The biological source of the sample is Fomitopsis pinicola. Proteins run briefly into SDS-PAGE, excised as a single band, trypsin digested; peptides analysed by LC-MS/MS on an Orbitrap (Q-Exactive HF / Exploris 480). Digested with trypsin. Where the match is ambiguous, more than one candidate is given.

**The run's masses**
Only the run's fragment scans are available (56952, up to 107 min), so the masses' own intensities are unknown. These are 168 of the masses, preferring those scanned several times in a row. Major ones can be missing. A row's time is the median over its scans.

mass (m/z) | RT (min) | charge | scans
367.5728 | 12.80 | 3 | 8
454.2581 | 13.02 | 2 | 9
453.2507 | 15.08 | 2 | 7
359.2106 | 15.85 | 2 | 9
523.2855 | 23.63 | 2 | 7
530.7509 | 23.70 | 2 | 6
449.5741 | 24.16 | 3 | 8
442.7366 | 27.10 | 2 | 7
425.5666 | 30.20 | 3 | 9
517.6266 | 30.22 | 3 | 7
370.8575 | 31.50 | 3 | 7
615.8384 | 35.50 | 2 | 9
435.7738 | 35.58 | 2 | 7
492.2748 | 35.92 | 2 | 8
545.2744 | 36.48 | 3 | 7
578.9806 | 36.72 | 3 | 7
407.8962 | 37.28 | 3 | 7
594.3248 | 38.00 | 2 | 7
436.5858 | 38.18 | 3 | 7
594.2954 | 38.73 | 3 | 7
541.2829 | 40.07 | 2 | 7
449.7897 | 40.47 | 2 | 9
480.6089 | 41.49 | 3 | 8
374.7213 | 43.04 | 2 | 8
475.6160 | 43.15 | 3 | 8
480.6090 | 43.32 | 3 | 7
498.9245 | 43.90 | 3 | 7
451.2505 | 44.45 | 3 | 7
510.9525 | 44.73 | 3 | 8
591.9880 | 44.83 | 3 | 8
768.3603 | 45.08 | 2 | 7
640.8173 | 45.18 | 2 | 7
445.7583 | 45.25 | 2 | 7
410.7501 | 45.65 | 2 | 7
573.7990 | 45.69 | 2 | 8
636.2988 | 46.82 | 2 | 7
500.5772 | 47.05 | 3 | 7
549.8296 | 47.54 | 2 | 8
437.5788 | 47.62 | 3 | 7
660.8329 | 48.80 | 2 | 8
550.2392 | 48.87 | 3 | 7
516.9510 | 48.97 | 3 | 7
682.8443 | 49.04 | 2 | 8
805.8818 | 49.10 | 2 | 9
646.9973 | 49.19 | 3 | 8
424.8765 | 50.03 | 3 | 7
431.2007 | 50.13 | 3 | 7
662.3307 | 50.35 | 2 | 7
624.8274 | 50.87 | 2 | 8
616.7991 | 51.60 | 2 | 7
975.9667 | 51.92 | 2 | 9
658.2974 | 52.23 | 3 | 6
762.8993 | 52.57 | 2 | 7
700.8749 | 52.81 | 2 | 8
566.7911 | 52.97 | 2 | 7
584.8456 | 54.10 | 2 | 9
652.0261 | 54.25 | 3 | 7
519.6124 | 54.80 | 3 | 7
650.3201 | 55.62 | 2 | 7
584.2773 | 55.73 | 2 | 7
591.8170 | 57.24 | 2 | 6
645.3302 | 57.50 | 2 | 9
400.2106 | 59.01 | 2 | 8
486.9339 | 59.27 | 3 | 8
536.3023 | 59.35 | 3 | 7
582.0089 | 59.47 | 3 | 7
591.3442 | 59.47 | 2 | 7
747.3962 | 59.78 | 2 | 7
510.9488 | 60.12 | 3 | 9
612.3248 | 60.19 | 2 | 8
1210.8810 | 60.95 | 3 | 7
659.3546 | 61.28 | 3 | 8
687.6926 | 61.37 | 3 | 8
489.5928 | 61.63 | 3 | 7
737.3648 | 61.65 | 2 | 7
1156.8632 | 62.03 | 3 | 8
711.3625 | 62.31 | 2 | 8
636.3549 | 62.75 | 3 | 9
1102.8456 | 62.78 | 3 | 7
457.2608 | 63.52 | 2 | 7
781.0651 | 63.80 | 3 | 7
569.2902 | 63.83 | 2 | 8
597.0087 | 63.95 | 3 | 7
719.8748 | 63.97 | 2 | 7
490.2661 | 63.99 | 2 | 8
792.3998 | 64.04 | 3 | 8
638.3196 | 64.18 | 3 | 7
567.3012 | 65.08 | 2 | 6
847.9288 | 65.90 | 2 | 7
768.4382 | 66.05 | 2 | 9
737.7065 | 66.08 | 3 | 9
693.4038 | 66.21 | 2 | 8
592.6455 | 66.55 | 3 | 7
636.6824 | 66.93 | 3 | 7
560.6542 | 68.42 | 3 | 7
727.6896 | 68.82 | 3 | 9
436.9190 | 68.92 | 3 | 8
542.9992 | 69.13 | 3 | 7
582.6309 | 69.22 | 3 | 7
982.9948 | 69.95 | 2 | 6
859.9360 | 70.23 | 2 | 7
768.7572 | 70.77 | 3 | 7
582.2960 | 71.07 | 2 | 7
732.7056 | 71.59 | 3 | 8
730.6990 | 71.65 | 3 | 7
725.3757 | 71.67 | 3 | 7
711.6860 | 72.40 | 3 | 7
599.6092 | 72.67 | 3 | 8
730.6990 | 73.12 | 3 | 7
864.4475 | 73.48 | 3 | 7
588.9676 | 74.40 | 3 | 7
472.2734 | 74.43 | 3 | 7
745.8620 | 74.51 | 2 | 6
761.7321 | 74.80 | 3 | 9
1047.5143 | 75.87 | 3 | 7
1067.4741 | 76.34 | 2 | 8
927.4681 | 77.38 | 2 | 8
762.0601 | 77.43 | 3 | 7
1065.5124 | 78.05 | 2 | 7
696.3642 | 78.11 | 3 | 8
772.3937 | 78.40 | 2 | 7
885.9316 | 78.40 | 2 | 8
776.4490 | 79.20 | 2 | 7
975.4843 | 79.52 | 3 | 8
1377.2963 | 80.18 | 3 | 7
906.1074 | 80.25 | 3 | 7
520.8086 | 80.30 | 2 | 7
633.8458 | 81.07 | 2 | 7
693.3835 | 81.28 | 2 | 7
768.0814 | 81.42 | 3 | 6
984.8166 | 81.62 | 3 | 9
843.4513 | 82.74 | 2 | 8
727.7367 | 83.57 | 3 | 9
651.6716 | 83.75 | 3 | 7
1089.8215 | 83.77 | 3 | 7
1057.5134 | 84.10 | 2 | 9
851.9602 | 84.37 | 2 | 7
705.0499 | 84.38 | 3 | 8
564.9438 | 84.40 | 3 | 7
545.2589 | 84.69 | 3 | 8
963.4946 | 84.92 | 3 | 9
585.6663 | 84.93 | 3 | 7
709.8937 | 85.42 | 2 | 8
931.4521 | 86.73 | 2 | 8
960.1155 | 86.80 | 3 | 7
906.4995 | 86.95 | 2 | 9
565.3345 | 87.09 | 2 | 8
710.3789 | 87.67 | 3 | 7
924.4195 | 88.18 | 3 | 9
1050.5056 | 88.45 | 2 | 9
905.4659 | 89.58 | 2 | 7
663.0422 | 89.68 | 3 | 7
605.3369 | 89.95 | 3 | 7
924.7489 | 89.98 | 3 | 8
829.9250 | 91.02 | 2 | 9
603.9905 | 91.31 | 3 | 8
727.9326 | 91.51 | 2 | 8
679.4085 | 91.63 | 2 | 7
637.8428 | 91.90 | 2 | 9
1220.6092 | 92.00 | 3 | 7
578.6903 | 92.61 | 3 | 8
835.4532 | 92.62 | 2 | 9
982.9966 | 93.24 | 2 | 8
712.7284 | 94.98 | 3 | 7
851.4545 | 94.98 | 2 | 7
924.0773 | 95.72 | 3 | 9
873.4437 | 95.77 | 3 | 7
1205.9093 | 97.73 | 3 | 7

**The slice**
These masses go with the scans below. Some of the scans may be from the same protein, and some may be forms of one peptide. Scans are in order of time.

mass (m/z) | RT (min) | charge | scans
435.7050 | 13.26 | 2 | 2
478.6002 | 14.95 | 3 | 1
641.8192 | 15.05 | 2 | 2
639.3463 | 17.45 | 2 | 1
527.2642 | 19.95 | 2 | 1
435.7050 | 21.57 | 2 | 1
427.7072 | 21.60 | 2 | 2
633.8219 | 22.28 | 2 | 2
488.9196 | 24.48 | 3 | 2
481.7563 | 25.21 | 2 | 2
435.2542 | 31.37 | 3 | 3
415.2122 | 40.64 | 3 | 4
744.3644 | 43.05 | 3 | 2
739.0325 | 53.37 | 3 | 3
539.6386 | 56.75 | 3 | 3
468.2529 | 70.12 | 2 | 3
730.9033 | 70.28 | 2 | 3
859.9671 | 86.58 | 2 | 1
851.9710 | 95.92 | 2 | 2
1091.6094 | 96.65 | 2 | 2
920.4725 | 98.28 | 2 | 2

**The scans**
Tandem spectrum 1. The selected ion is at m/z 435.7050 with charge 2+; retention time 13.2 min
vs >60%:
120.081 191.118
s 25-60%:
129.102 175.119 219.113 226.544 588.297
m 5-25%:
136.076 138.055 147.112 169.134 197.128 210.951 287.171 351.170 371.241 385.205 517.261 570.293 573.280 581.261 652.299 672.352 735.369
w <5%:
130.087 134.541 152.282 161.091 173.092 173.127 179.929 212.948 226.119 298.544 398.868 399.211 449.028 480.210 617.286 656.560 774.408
Ion assignments: 147.112 -> y1 +K | 351.170 -> y3 +GM(ox) | 480.210 -> y4 +E | 581.261 -> y5 +T | 652.299 -> y6 +A | 219.113 -> b2 +AF | 129.102 -> y1-H2O | 130.087 -> y1-NH3 | 287.171 -> y3-CH4SO | 517.261 -> y5-CH4SO | 588.297 -> y6-CH4SO | 735.369 -> y7-CH4SO | 191.118 -> a2 | 173.092 -> AT internal | 120.081 -> immonium F
Plausible peptides:
  AFATEGM(ox)K (prob. 0.99)
Protein: Isocitrate lyase (FOMPIDRAFT_1024615, S8E0X9, Fomitopsis schrenkii)

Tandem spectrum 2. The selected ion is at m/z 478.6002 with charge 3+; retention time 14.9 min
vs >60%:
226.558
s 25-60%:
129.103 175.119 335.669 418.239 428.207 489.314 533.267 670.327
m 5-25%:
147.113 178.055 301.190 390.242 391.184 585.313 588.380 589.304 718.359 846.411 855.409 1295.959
Ion assignments: 175.119 -> y1 +R | 390.242 -> y3 +SK | 489.314 -> y4 +V | 588.380 -> y5 +V | 589.304 -> b5 | 718.359 -> b6 +E | 846.411 -> b7 +Q
Plausible peptides:
  RPYTAEQVVSKR (prob. 0.99)
Protein: Isocitrate lyase (FOMPIDRAFT_1024615, S8E0X9, Fomitopsis schrenkii)

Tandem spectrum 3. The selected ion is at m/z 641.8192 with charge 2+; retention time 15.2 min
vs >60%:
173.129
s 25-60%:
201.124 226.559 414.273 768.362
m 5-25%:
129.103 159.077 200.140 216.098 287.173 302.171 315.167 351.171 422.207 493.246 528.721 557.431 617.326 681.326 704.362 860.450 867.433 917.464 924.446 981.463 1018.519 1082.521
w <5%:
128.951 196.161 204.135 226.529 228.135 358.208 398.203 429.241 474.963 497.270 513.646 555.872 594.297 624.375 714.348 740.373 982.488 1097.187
Ion assignments: 204.135 -> y2 +GK | 351.171 -> y3 +M(ox) | 422.207 -> y4 +A | 493.246 -> y5 +A | 594.297 -> y6 +T | 681.326 -> y7 +S | 768.362 -> y8 +S | 867.433 -> y9 +V | 924.446 -> y10 +G | 981.463 -> y11 +G | 1082.521 -> y12 +T | 201.124 -> b2 +TV | 302.171 -> b3 +T | 129.103 -> y1-H2O | 287.173 -> y3-CH4SO | 358.208 -> y4-CH4SO | 617.326 -> y7-CH4SO | 704.362 -> y8-CH4SO | 860.450 -> y10-CH4SO | 1018.519 -> y12-CH4SO | 398.203 -> b5-H2O | 497.270 -> b6-H2O | 173.129 -> a2 | 159.077 -> TG internal | 216.098 -> TGG internal | 315.167 -> VTGG internal
Plausible peptides:
  TVTGGVSSTAAM(ox)GK (prob. 0.99)
Protein: Isocitrate lyase (FOMPIDRAFT_1024615, S8E0X9, Fomitopsis schrenkii)

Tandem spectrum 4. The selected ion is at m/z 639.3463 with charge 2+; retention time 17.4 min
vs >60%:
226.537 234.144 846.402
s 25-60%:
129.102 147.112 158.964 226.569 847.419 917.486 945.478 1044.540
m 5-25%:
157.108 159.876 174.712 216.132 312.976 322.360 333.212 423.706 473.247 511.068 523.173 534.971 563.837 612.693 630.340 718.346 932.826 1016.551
Compared with scan 2, this peptide measures about 156.10 Da lighter. The peaks in common include scan 2's b6 and b7. Moved by the same mass: that scan's y3 to 234.144 (y2 here), y4 to 333.212 (y3 here).
Ion assignments: 147.112 -> y1 +K | 234.144 -> y2 +S | 333.212 -> y3 +V | 718.346 -> b6 | 846.402 -> b7 +Q | 423.706 -> b7++ | 945.478 -> b8 +V | 473.247 -> b8++ | 1044.540 -> b9 +V | 129.102 -> y1-H2O | 216.132 -> y2-H2O | 917.486 -> a8 | 1016.551 -> a9 | 630.340 -> parent-H2O++
Plausible peptides:
  RPYTAEQVVSK (prob. 0.99)
Protein: Isocitrate lyase (FOMPIDRAFT_1024615, S8E0X9, Fomitopsis schrenkii)

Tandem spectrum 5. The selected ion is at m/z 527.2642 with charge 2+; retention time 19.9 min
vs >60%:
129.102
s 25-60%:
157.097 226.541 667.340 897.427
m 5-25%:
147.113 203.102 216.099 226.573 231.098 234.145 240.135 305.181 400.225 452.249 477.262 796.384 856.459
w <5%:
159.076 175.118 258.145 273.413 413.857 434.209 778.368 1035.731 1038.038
Ion assignments: 147.113 -> y1 +K | 234.145 -> y2 +S | 305.181 -> y3 +A | 452.249 -> y4 +F | 667.340 -> y6 +SQ | 796.384 -> y7 +E | 897.427 -> y8 +T | 157.097 -> b2 +GV | 258.145 -> b3 +T | 778.368 -> y7-H2O | 240.135 -> b3-H2O | 129.102 -> a2 | 159.076 -> AS internal | 203.102 -> TE-CO internal | 216.099 -> SQ internal | 231.098 -> TE internal
Plausible peptides:
  GVTESQFASK (prob. 0.99)
Protein: Isocitrate lyase (FOMPIDRAFT_1024615, S8E0X9, Fomitopsis schrenkii)

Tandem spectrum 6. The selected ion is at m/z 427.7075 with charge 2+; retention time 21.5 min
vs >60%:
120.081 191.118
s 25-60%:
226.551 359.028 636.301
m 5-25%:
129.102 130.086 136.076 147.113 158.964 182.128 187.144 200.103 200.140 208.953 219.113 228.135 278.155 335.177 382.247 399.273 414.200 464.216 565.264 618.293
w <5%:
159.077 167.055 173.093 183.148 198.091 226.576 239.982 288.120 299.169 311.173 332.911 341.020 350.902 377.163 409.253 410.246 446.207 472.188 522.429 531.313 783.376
Relative to scan 1, the neutral mass is about 16.00 Da lighter. The peaks in common include scan 1's b2 and y1. Moved by the same mass: that scan's y3 to 335.177, y4 to 464.216, y5 to 565.264, y6 to 636.301.
Ion assignments: 147.113 -> y1 +K | 278.155 -> y2 +M | 335.177 -> y3 +G | 464.216 -> y4 +E | 565.264 -> y5 +T | 636.301 -> y6 +A | 783.376 -> y7 +F | 219.113 -> b2 +AF | 129.102 -> y1-H2O | 130.086 -> y1-NH3 | 446.207 -> y4-H2O | 618.293 -> y6-H2O | 191.118 -> a2 | 173.093 -> AT internal | 288.120 -> TEG internal | 120.081 -> immonium F
Plausible peptides:
  AFATEGMK (prob. 0.99)
Protein: Isocitrate lyase (FOMPIDRAFT_1024615, S8E0X9, Fomitopsis schrenkii)

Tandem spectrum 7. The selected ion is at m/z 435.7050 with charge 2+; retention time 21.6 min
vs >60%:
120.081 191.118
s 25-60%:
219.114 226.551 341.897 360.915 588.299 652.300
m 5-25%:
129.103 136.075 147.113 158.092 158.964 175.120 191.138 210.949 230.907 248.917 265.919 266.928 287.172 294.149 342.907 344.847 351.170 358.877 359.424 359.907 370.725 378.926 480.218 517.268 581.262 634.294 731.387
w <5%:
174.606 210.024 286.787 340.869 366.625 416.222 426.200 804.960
The same precursor as scan 1, but 8 min later. The peaks in common include scan 1's b2, y1, y3, y4, y5 and y6.
Ion assignments: 147.113 -> y1 +K | 294.149 -> y2 +M(ox) | 351.170 -> y3 +G | 480.218 -> y4 +E | 581.262 -> y5 +T | 652.300 -> y6 +A | 219.114 -> b2 +AF | 129.103 -> y1-H2O | 287.172 -> y3-CH4SO | 588.299 -> y6-CH4SO | 634.294 -> y6-H2O | 191.118 -> a2 | 120.081 -> immonium F
Plausible peptides:
  AFATEGM(ox)K (prob. 0.99)
Protein: Isocitrate lyase (FOMPIDRAFT_1024615, S8E0X9, Fomitopsis schrenkii)

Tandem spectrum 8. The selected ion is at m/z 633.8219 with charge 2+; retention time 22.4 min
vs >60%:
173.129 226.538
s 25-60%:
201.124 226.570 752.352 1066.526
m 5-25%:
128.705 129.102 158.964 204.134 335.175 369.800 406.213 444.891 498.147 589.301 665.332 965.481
Compared with scan 3, the neutral mass is about 15.99 Da lighter. The peaks in common include scan 3's b2 and y2. Moved by the same mass: scan 3's y3 to 335.175, y4 to 406.213, y7 to 665.332, y8 to 752.352, y11 to 965.481.
Ion assignments: 204.134 -> y2 +GK | 335.175 -> y3 +M | 406.213 -> y4 +A | 665.332 -> y7 +STA | 752.352 -> y8 +S | 965.481 -> y11 +GGV | 1066.526 -> y12 +T | 201.124 -> b2 +TV | 129.102 -> y1-H2O | 173.129 -> a2
Plausible peptides:
  TVTGGVSSTAAMGK (prob. 0.99)
Protein: Isocitrate lyase (FOMPIDRAFT_1024615, S8E0X9, Fomitopsis schrenkii)

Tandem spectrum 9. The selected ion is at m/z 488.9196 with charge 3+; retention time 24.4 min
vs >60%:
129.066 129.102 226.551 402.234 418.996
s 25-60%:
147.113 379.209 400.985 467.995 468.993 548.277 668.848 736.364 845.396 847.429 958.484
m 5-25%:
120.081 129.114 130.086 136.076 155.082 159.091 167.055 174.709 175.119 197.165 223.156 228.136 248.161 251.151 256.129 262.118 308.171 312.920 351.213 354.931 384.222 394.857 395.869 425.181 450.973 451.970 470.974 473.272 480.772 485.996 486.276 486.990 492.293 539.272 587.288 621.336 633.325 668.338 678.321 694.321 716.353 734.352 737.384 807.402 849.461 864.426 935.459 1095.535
Ion assignments: 147.113 -> y1 +K | 248.161 -> y2 +T | 402.234 -> y4 +PG | 473.272 -> y5 +A | 716.353 -> y7 +DQ | 845.396 -> y8 +E | 958.484 -> y9 +I | 1095.535 -> y10 +H | 548.277 -> y10++ | 633.325 -> y12++ +GI | 668.848 -> y13++ +A | 129.066 -> b2 +GA | 864.426 -> b9 | 129.102 -> y1-H2O | 130.086 -> y1-NH3 | 384.222 -> y4-H2O | 228.136 -> y5-H2O++ | 539.272 -> y10-H2O++ | 256.129 -> PGT internal | 308.171 -> GIH internal | 379.209 -> AGIH internal
Plausible peptides:
  GAAGIHIEDQAPGTK (prob. 0.99)
Protein: Isocitrate lyase (FOMPIDRAFT_1024615, S8E0X9, Fomitopsis schrenkii)

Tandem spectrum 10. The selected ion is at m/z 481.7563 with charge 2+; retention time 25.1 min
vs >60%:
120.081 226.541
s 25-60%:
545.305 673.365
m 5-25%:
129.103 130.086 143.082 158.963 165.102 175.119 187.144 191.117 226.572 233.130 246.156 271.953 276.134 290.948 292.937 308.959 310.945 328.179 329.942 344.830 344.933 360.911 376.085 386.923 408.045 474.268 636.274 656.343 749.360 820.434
Ion assignments: 175.119 -> y1 +R | 246.156 -> y2 +A | 474.268 -> y4 +EV | 545.305 -> y5 +A | 673.365 -> y6 +Q | 820.434 -> y7 +F | 143.082 -> b2 +AA | 656.343 -> y6-NH3 | 328.179 -> y6-H2O++ | 276.134 -> FQ internal | 120.081 -> immonium F
Plausible peptides:
  AAFQAEVAR (prob. 0.99)
Protein: Isocitrate lyase (FOMPIDRAFT_1024615, S8E0X9, Fomitopsis schrenkii)

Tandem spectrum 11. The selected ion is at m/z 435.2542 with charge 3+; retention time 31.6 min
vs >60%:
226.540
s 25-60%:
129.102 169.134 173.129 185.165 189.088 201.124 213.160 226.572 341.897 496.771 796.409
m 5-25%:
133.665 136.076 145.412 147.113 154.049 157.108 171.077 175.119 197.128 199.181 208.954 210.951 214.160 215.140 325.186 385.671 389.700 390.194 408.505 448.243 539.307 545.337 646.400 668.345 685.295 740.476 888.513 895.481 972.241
Ion assignments: 175.119 -> y1 +R | 539.307 -> y4 +HIN | 668.345 -> y5 +E | 796.409 -> y6 +Q | 895.481 -> y7 +V | 448.243 -> y7++ | 496.771 -> y8++ +P | 213.160 -> b2 +VL | 157.108 -> y1-H2O | 389.700 -> y6-H2O++ | 390.194 -> y6-NH3++ | 185.165 -> a2 | 325.186 -> PVQ internal
Plausible peptides:
  VLVPVQEHINR (prob. 0.99)
Protein: Isocitrate lyase (FOMPIDRAFT_1024615, S8E0X9, Fomitopsis schrenkii)

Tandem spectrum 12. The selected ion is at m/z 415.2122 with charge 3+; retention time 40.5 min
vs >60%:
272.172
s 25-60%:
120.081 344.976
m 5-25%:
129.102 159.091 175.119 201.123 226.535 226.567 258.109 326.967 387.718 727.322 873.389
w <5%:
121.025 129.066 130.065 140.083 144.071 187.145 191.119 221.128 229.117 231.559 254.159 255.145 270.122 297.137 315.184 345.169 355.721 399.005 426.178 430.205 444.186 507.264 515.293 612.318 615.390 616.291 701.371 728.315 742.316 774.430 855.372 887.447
Ion assignments: 175.119 -> y1 +R | 272.172 -> y2 +P | 515.293 -> y4 +KD | 701.371 -> y5 +W | 887.447 -> y6 +W | 229.117 -> b2 +VE | 254.159 -> y2-H2O | 255.145 -> y2-NH3 | 201.123 -> a2 | 258.109 -> EQ internal | 426.178 -> EQW-H2O internal | 430.205 -> WKD internal | 444.186 -> EQW internal | 159.091 -> immonium W
Plausible peptides:
  VEQWWKDPR (prob. 0.99)
Protein: Isocitrate lyase (FOMPIDRAFT_1024615, S8E0X9, Fomitopsis schrenkii)

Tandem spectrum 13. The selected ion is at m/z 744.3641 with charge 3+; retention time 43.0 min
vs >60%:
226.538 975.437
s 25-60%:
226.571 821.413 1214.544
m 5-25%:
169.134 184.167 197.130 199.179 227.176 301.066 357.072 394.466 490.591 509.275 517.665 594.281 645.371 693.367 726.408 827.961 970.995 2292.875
Ion assignments: 594.281 -> y5 | 693.367 -> y6 +V | 821.413 -> y7 +Q | 509.275 -> y9++ +PV | 1214.544 -> b12 | 970.995 -> y18-H2O++
Plausible peptides:
  NGTPSHTYGALDPVQVTQM(ox)AK (prob. 0.60)
  something unlisted (prob. 0.40)
Protein: Isocitrate lyase (FOMPIDRAFT_1024615, S8E0X9, Fomitopsis schrenkii), if the peptide is right

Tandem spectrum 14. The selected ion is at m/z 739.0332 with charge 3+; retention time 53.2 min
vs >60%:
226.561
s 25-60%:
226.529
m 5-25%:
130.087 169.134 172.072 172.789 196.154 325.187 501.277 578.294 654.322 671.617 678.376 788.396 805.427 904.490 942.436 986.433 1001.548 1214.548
Ion assignments: 578.294 -> y5 | 805.427 -> y7 +QV | 904.490 -> y8 +V | 1001.548 -> y9 +P | 501.277 -> y9++ | 172.072 -> b2 +NG | 986.433 -> b10 | 1214.548 -> b12 +LD | 130.087 -> y1-NH3 | 788.396 -> y7-NH3 | 325.187 -> PVQ internal
Plausible peptides:
  NGTPSHTYGALDPVQVTQMAK (prob. 0.90)
Protein: Isocitrate lyase (FOMPIDRAFT_1024615, S8E0X9, Fomitopsis schrenkii)

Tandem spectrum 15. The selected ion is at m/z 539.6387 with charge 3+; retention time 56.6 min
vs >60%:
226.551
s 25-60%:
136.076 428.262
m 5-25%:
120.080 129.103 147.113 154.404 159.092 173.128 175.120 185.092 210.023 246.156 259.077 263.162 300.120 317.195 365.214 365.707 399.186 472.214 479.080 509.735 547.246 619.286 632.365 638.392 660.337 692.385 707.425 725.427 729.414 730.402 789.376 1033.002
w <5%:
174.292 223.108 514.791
Ion assignments: 147.113 -> y1 +K | 632.365 -> y6 | 729.414 -> y7 +P | 365.214 -> y7++ | 428.262 -> b4 | 263.162 -> b5++ +P | 638.392 -> b6 +I | 725.427 -> b7 +S | 129.103 -> y1-H2O | 707.425 -> b7-H2O | 300.120 -> PSD internal | 399.186 -> PSDV internal | 136.076 -> immonium Y
Plausible peptides:
  RGTLPISYPSDVLAK (prob. 0.99)
Protein: Isocitrate lyase (FOMPIDRAFT_1024615, S8E0X9, Fomitopsis schrenkii)

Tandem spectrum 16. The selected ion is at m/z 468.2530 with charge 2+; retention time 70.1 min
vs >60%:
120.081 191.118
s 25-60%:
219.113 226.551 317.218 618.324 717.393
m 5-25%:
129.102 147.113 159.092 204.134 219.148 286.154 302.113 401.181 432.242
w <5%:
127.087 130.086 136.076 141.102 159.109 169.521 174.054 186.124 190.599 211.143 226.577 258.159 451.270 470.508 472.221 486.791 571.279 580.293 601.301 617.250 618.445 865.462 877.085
Ion assignments: 147.113 -> y1 +K | 204.134 -> y2 +G | 317.218 -> y3 +L | 432.242 -> y4 +D | 618.324 -> y5 +W | 717.393 -> y6 +V | 219.113 -> b2 +AF | 129.102 -> y1-H2O | 130.086 -> y1-NH3 | 186.124 -> y2-H2O | 601.301 -> y5-NH3 | 191.118 -> a2 | 258.159 -> VW-CO internal | 286.154 -> VW internal | 302.113 -> WD internal | 401.181 -> VWD internal | 472.221 -> WDLG internal | 120.081 -> immonium F | 159.092 -> immonium W
Plausible peptides:
  AFVWDLGK (prob. 0.99)
Protein: Isocitrate lyase (FOMPIDRAFT_1024615, S8E0X9, Fomitopsis schrenkii)

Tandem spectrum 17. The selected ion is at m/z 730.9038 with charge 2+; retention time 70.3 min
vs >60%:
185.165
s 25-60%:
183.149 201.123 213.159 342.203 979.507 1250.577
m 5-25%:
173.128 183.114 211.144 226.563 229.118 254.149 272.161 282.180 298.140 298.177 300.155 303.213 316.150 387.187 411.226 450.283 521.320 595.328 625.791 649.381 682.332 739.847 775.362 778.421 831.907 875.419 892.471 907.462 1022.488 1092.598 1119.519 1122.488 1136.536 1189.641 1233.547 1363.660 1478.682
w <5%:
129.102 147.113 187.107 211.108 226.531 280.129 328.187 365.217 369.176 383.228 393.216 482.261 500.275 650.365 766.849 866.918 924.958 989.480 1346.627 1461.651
Against scan 15, this peptide measures about 156.10 Da lighter. Recurring here: that scan's y1 and y7++. Shifted by that mass: that scan's b4 to 272.161 (b3 here).
Ion assignments: 147.113 -> y1 +K | 365.217 -> y7++ | 892.471 -> y8 +Y | 979.507 -> y9 +S | 1092.598 -> y10 +I | 1189.641 -> y11 +P | 595.328 -> y11++ | 272.161 -> b3 +GTL | 129.102 -> y1-H2O | 201.123 -> y2-NH3 | 254.149 -> b3-H2O
Plausible peptides:
  GTLPISYPSDVLAK (prob. 0.90)
Protein: Isocitrate lyase (FOMPIDRAFT_1024615, S8E0X9, Fomitopsis schrenkii)
Likely interfering peptide: IVEVSLADLNNDEEQAFRK, charge 3, m/z 730.71; its peaks: 213.159 -> b2 | 303.213 -> y2 | 342.203 -> b3 | 450.283 -> y3 | 521.320 -> y4 | 649.381 -> y5 | 778.421 -> y6 | 907.462 -> y7 | 1022.488 -> y8 | 1136.536 -> y9 | 1250.577 -> y10 | 1363.660 -> y11 | 1478.682 -> y12

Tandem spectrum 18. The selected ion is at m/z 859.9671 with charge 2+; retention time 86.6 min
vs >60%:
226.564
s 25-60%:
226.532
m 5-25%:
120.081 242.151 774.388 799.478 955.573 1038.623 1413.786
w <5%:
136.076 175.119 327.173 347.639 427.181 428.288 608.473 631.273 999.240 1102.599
Ion assignments: 175.119 -> y1 +R | 799.478 -> y7 | 955.573 -> y9 +GV | 1102.599 -> y10 +M(ox) | 242.151 -> b2 +LQ | 1413.786 -> y13-CH4SO | 120.081 -> immonium F
Plausible peptides:
  LQFDIM(ox)GVNNLVIAR (prob. 0.90)
Protein: Isocitrate lyase (FOMPIDRAFT_1024615, S8E0X9, Fomitopsis schrenkii)

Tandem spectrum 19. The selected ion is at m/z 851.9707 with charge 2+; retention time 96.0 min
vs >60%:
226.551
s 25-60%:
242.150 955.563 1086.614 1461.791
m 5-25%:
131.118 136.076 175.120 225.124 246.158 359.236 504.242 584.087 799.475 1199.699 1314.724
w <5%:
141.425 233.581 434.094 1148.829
Relative to scan 18, this peptide measures about 15.99 Da lighter. The peaks in common include scan 18's b2, y1, y7 and y9. Shifted by that mass: that scan's y10 to 1086.614.
Ion assignments: 175.120 -> y1 +R | 246.158 -> y2 +A | 359.236 -> y3 +I | 799.475 -> y7 | 955.563 -> y9 +GV | 1086.614 -> y10 +M | 1199.699 -> y11 +I | 1314.724 -> y12 +D | 1461.791 -> y13 +F | 242.150 -> b2 +LQ | 504.242 -> b4 +FD | 225.124 -> b2-NH3
Plausible peptides:
  LQFDIMGVNNLVIAR (prob. 0.99)
Protein: Isocitrate lyase (FOMPIDRAFT_1024615, S8E0X9, Fomitopsis schrenkii)

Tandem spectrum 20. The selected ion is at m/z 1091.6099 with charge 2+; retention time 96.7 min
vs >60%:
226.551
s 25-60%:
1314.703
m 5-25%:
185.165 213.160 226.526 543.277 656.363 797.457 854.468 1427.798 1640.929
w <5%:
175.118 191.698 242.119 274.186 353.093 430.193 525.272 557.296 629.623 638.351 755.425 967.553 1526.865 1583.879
Ion assignments: 274.186 -> y2 +RV | 797.457 -> y7 | 854.468 -> y8 +G | 967.553 -> y9 +L | 1314.703 -> y12 +PSY | 1427.798 -> y13 +L | 1526.865 -> y14 +V | 1583.879 -> y15 +G | 1640.929 -> y16 +G | 213.160 -> b2 +IV | 656.363 -> b7 | 755.425 -> b8 +V | 557.296 -> y10-NH3++ | 638.351 -> b7-H2O | 185.165 -> a2
Plausible peptides:
  IVIDTGGVLPSYLGPPESIRV (prob. 0.99)
Protein: Glycoside hydrolase family 115 protein (DAEQUDRAFT_766616, A0A165PCC5, Daedalea quercina)

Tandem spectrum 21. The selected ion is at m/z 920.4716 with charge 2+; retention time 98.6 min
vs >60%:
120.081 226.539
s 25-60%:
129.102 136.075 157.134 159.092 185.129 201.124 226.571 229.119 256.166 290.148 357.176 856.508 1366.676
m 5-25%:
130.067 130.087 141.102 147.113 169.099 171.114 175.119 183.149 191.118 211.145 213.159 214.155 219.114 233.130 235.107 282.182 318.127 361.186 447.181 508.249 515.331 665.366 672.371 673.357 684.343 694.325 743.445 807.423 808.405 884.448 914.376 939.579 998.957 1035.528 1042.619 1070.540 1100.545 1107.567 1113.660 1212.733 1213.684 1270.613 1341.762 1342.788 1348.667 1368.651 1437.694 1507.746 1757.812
Ion assignments: 147.113 -> y1 +K | 508.249 -> y4 +MET | 694.325 -> y5 +W | 807.423 -> y6 +L | 1035.528 -> y8 +DL | 1366.676 -> y11 +PYA | 1437.694 -> y12 +A | 185.129 -> b2 +AI | 256.166 -> b3 +A | 129.102 -> y1-H2O | 130.087 -> y1-NH3 | 1348.667 -> y11-H2O | 157.134 -> a2 | 673.357 -> PYADLL internal | 120.081 -> immonium F | 136.075 -> immonium Y | 159.092 -> immonium W
Plausible peptides:
  AIAFAPYADLLWMETK (prob. 0.99)
Protein: Isocitrate lyase (FOMPIDRAFT_1024615, S8E0X9, Fomitopsis schrenkii)

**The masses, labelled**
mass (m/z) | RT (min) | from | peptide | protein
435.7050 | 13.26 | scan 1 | AFATEGM(ox)K | Isocitrate lyase (S8E0X9)
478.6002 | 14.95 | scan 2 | RPYTAEQVVSKR | Isocitrate lyase (S8E0X9)
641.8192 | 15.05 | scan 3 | TVTGGVSSTAAM(ox)GK | Isocitrate lyase (S8E0X9)
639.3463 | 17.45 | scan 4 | RPYTAEQVVSK | Isocitrate lyase (S8E0X9)
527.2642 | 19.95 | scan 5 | GVTESQFASK | Isocitrate lyase (S8E0X9)
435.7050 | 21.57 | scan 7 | AFATEGM(ox)K | Isocitrate lyase (S8E0X9)
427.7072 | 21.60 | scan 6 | AFATEGMK | Isocitrate lyase (S8E0X9)
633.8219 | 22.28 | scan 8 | TVTGGVSSTAAMGK | Isocitrate lyase (S8E0X9)
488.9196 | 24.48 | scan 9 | GAAGIHIEDQAPGTK | Isocitrate lyase (S8E0X9)
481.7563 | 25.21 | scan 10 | AAFQAEVAR | Isocitrate lyase (S8E0X9)
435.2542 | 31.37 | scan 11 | VLVPVQEHINR | Isocitrate lyase (S8E0X9)
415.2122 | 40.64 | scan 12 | VEQWWKDPR | Isocitrate lyase (S8E0X9)
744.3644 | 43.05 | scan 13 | NGTPSHTYGALDPVQVTQM(ox)AK (uncertain) | Isocitrate lyase (S8E0X9), if the peptide is right
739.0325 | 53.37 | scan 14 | NGTPSHTYGALDPVQVTQMAK | Isocitrate lyase (S8E0X9)
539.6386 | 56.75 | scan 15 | RGTLPISYPSDVLAK | Isocitrate lyase (S8E0X9)
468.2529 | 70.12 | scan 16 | AFVWDLGK | Isocitrate lyase (S8E0X9)
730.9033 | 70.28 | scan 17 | GTLPISYPSDVLAK | Isocitrate lyase (S8E0X9)
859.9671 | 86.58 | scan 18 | LQFDIM(ox)GVNNLVIAR | Isocitrate lyase (S8E0X9)
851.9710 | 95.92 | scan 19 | LQFDIMGVNNLVIAR | Isocitrate lyase (S8E0X9)
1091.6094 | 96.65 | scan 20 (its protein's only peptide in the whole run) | IVIDTGGVLPSYLGPPESIRV | Glycoside hydrolase family 115 protein (A0A165PCC5) (rests on one peptide)
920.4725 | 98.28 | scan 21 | AIAFAPYADLLWMETK | Isocitrate lyase (S8E0X9)

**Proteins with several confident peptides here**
- Scans 1, 2, 3, 4, 5, 6, 7, 8, 9, 10, 11, 12, 14, 15, 16, 17, 18, 19 and 21: 15 peptides of Isocitrate lyase (FOMPIDRAFT_1024615, S8E0X9, Fomitopsis schrenkii). These scans cover residues 6-23, 29-54, 66-86, 187-201, 210-220, 226-240, 380-395, 440-447, 473-480 and 515-538 of its 539 residues. Scan 13 may belong here too.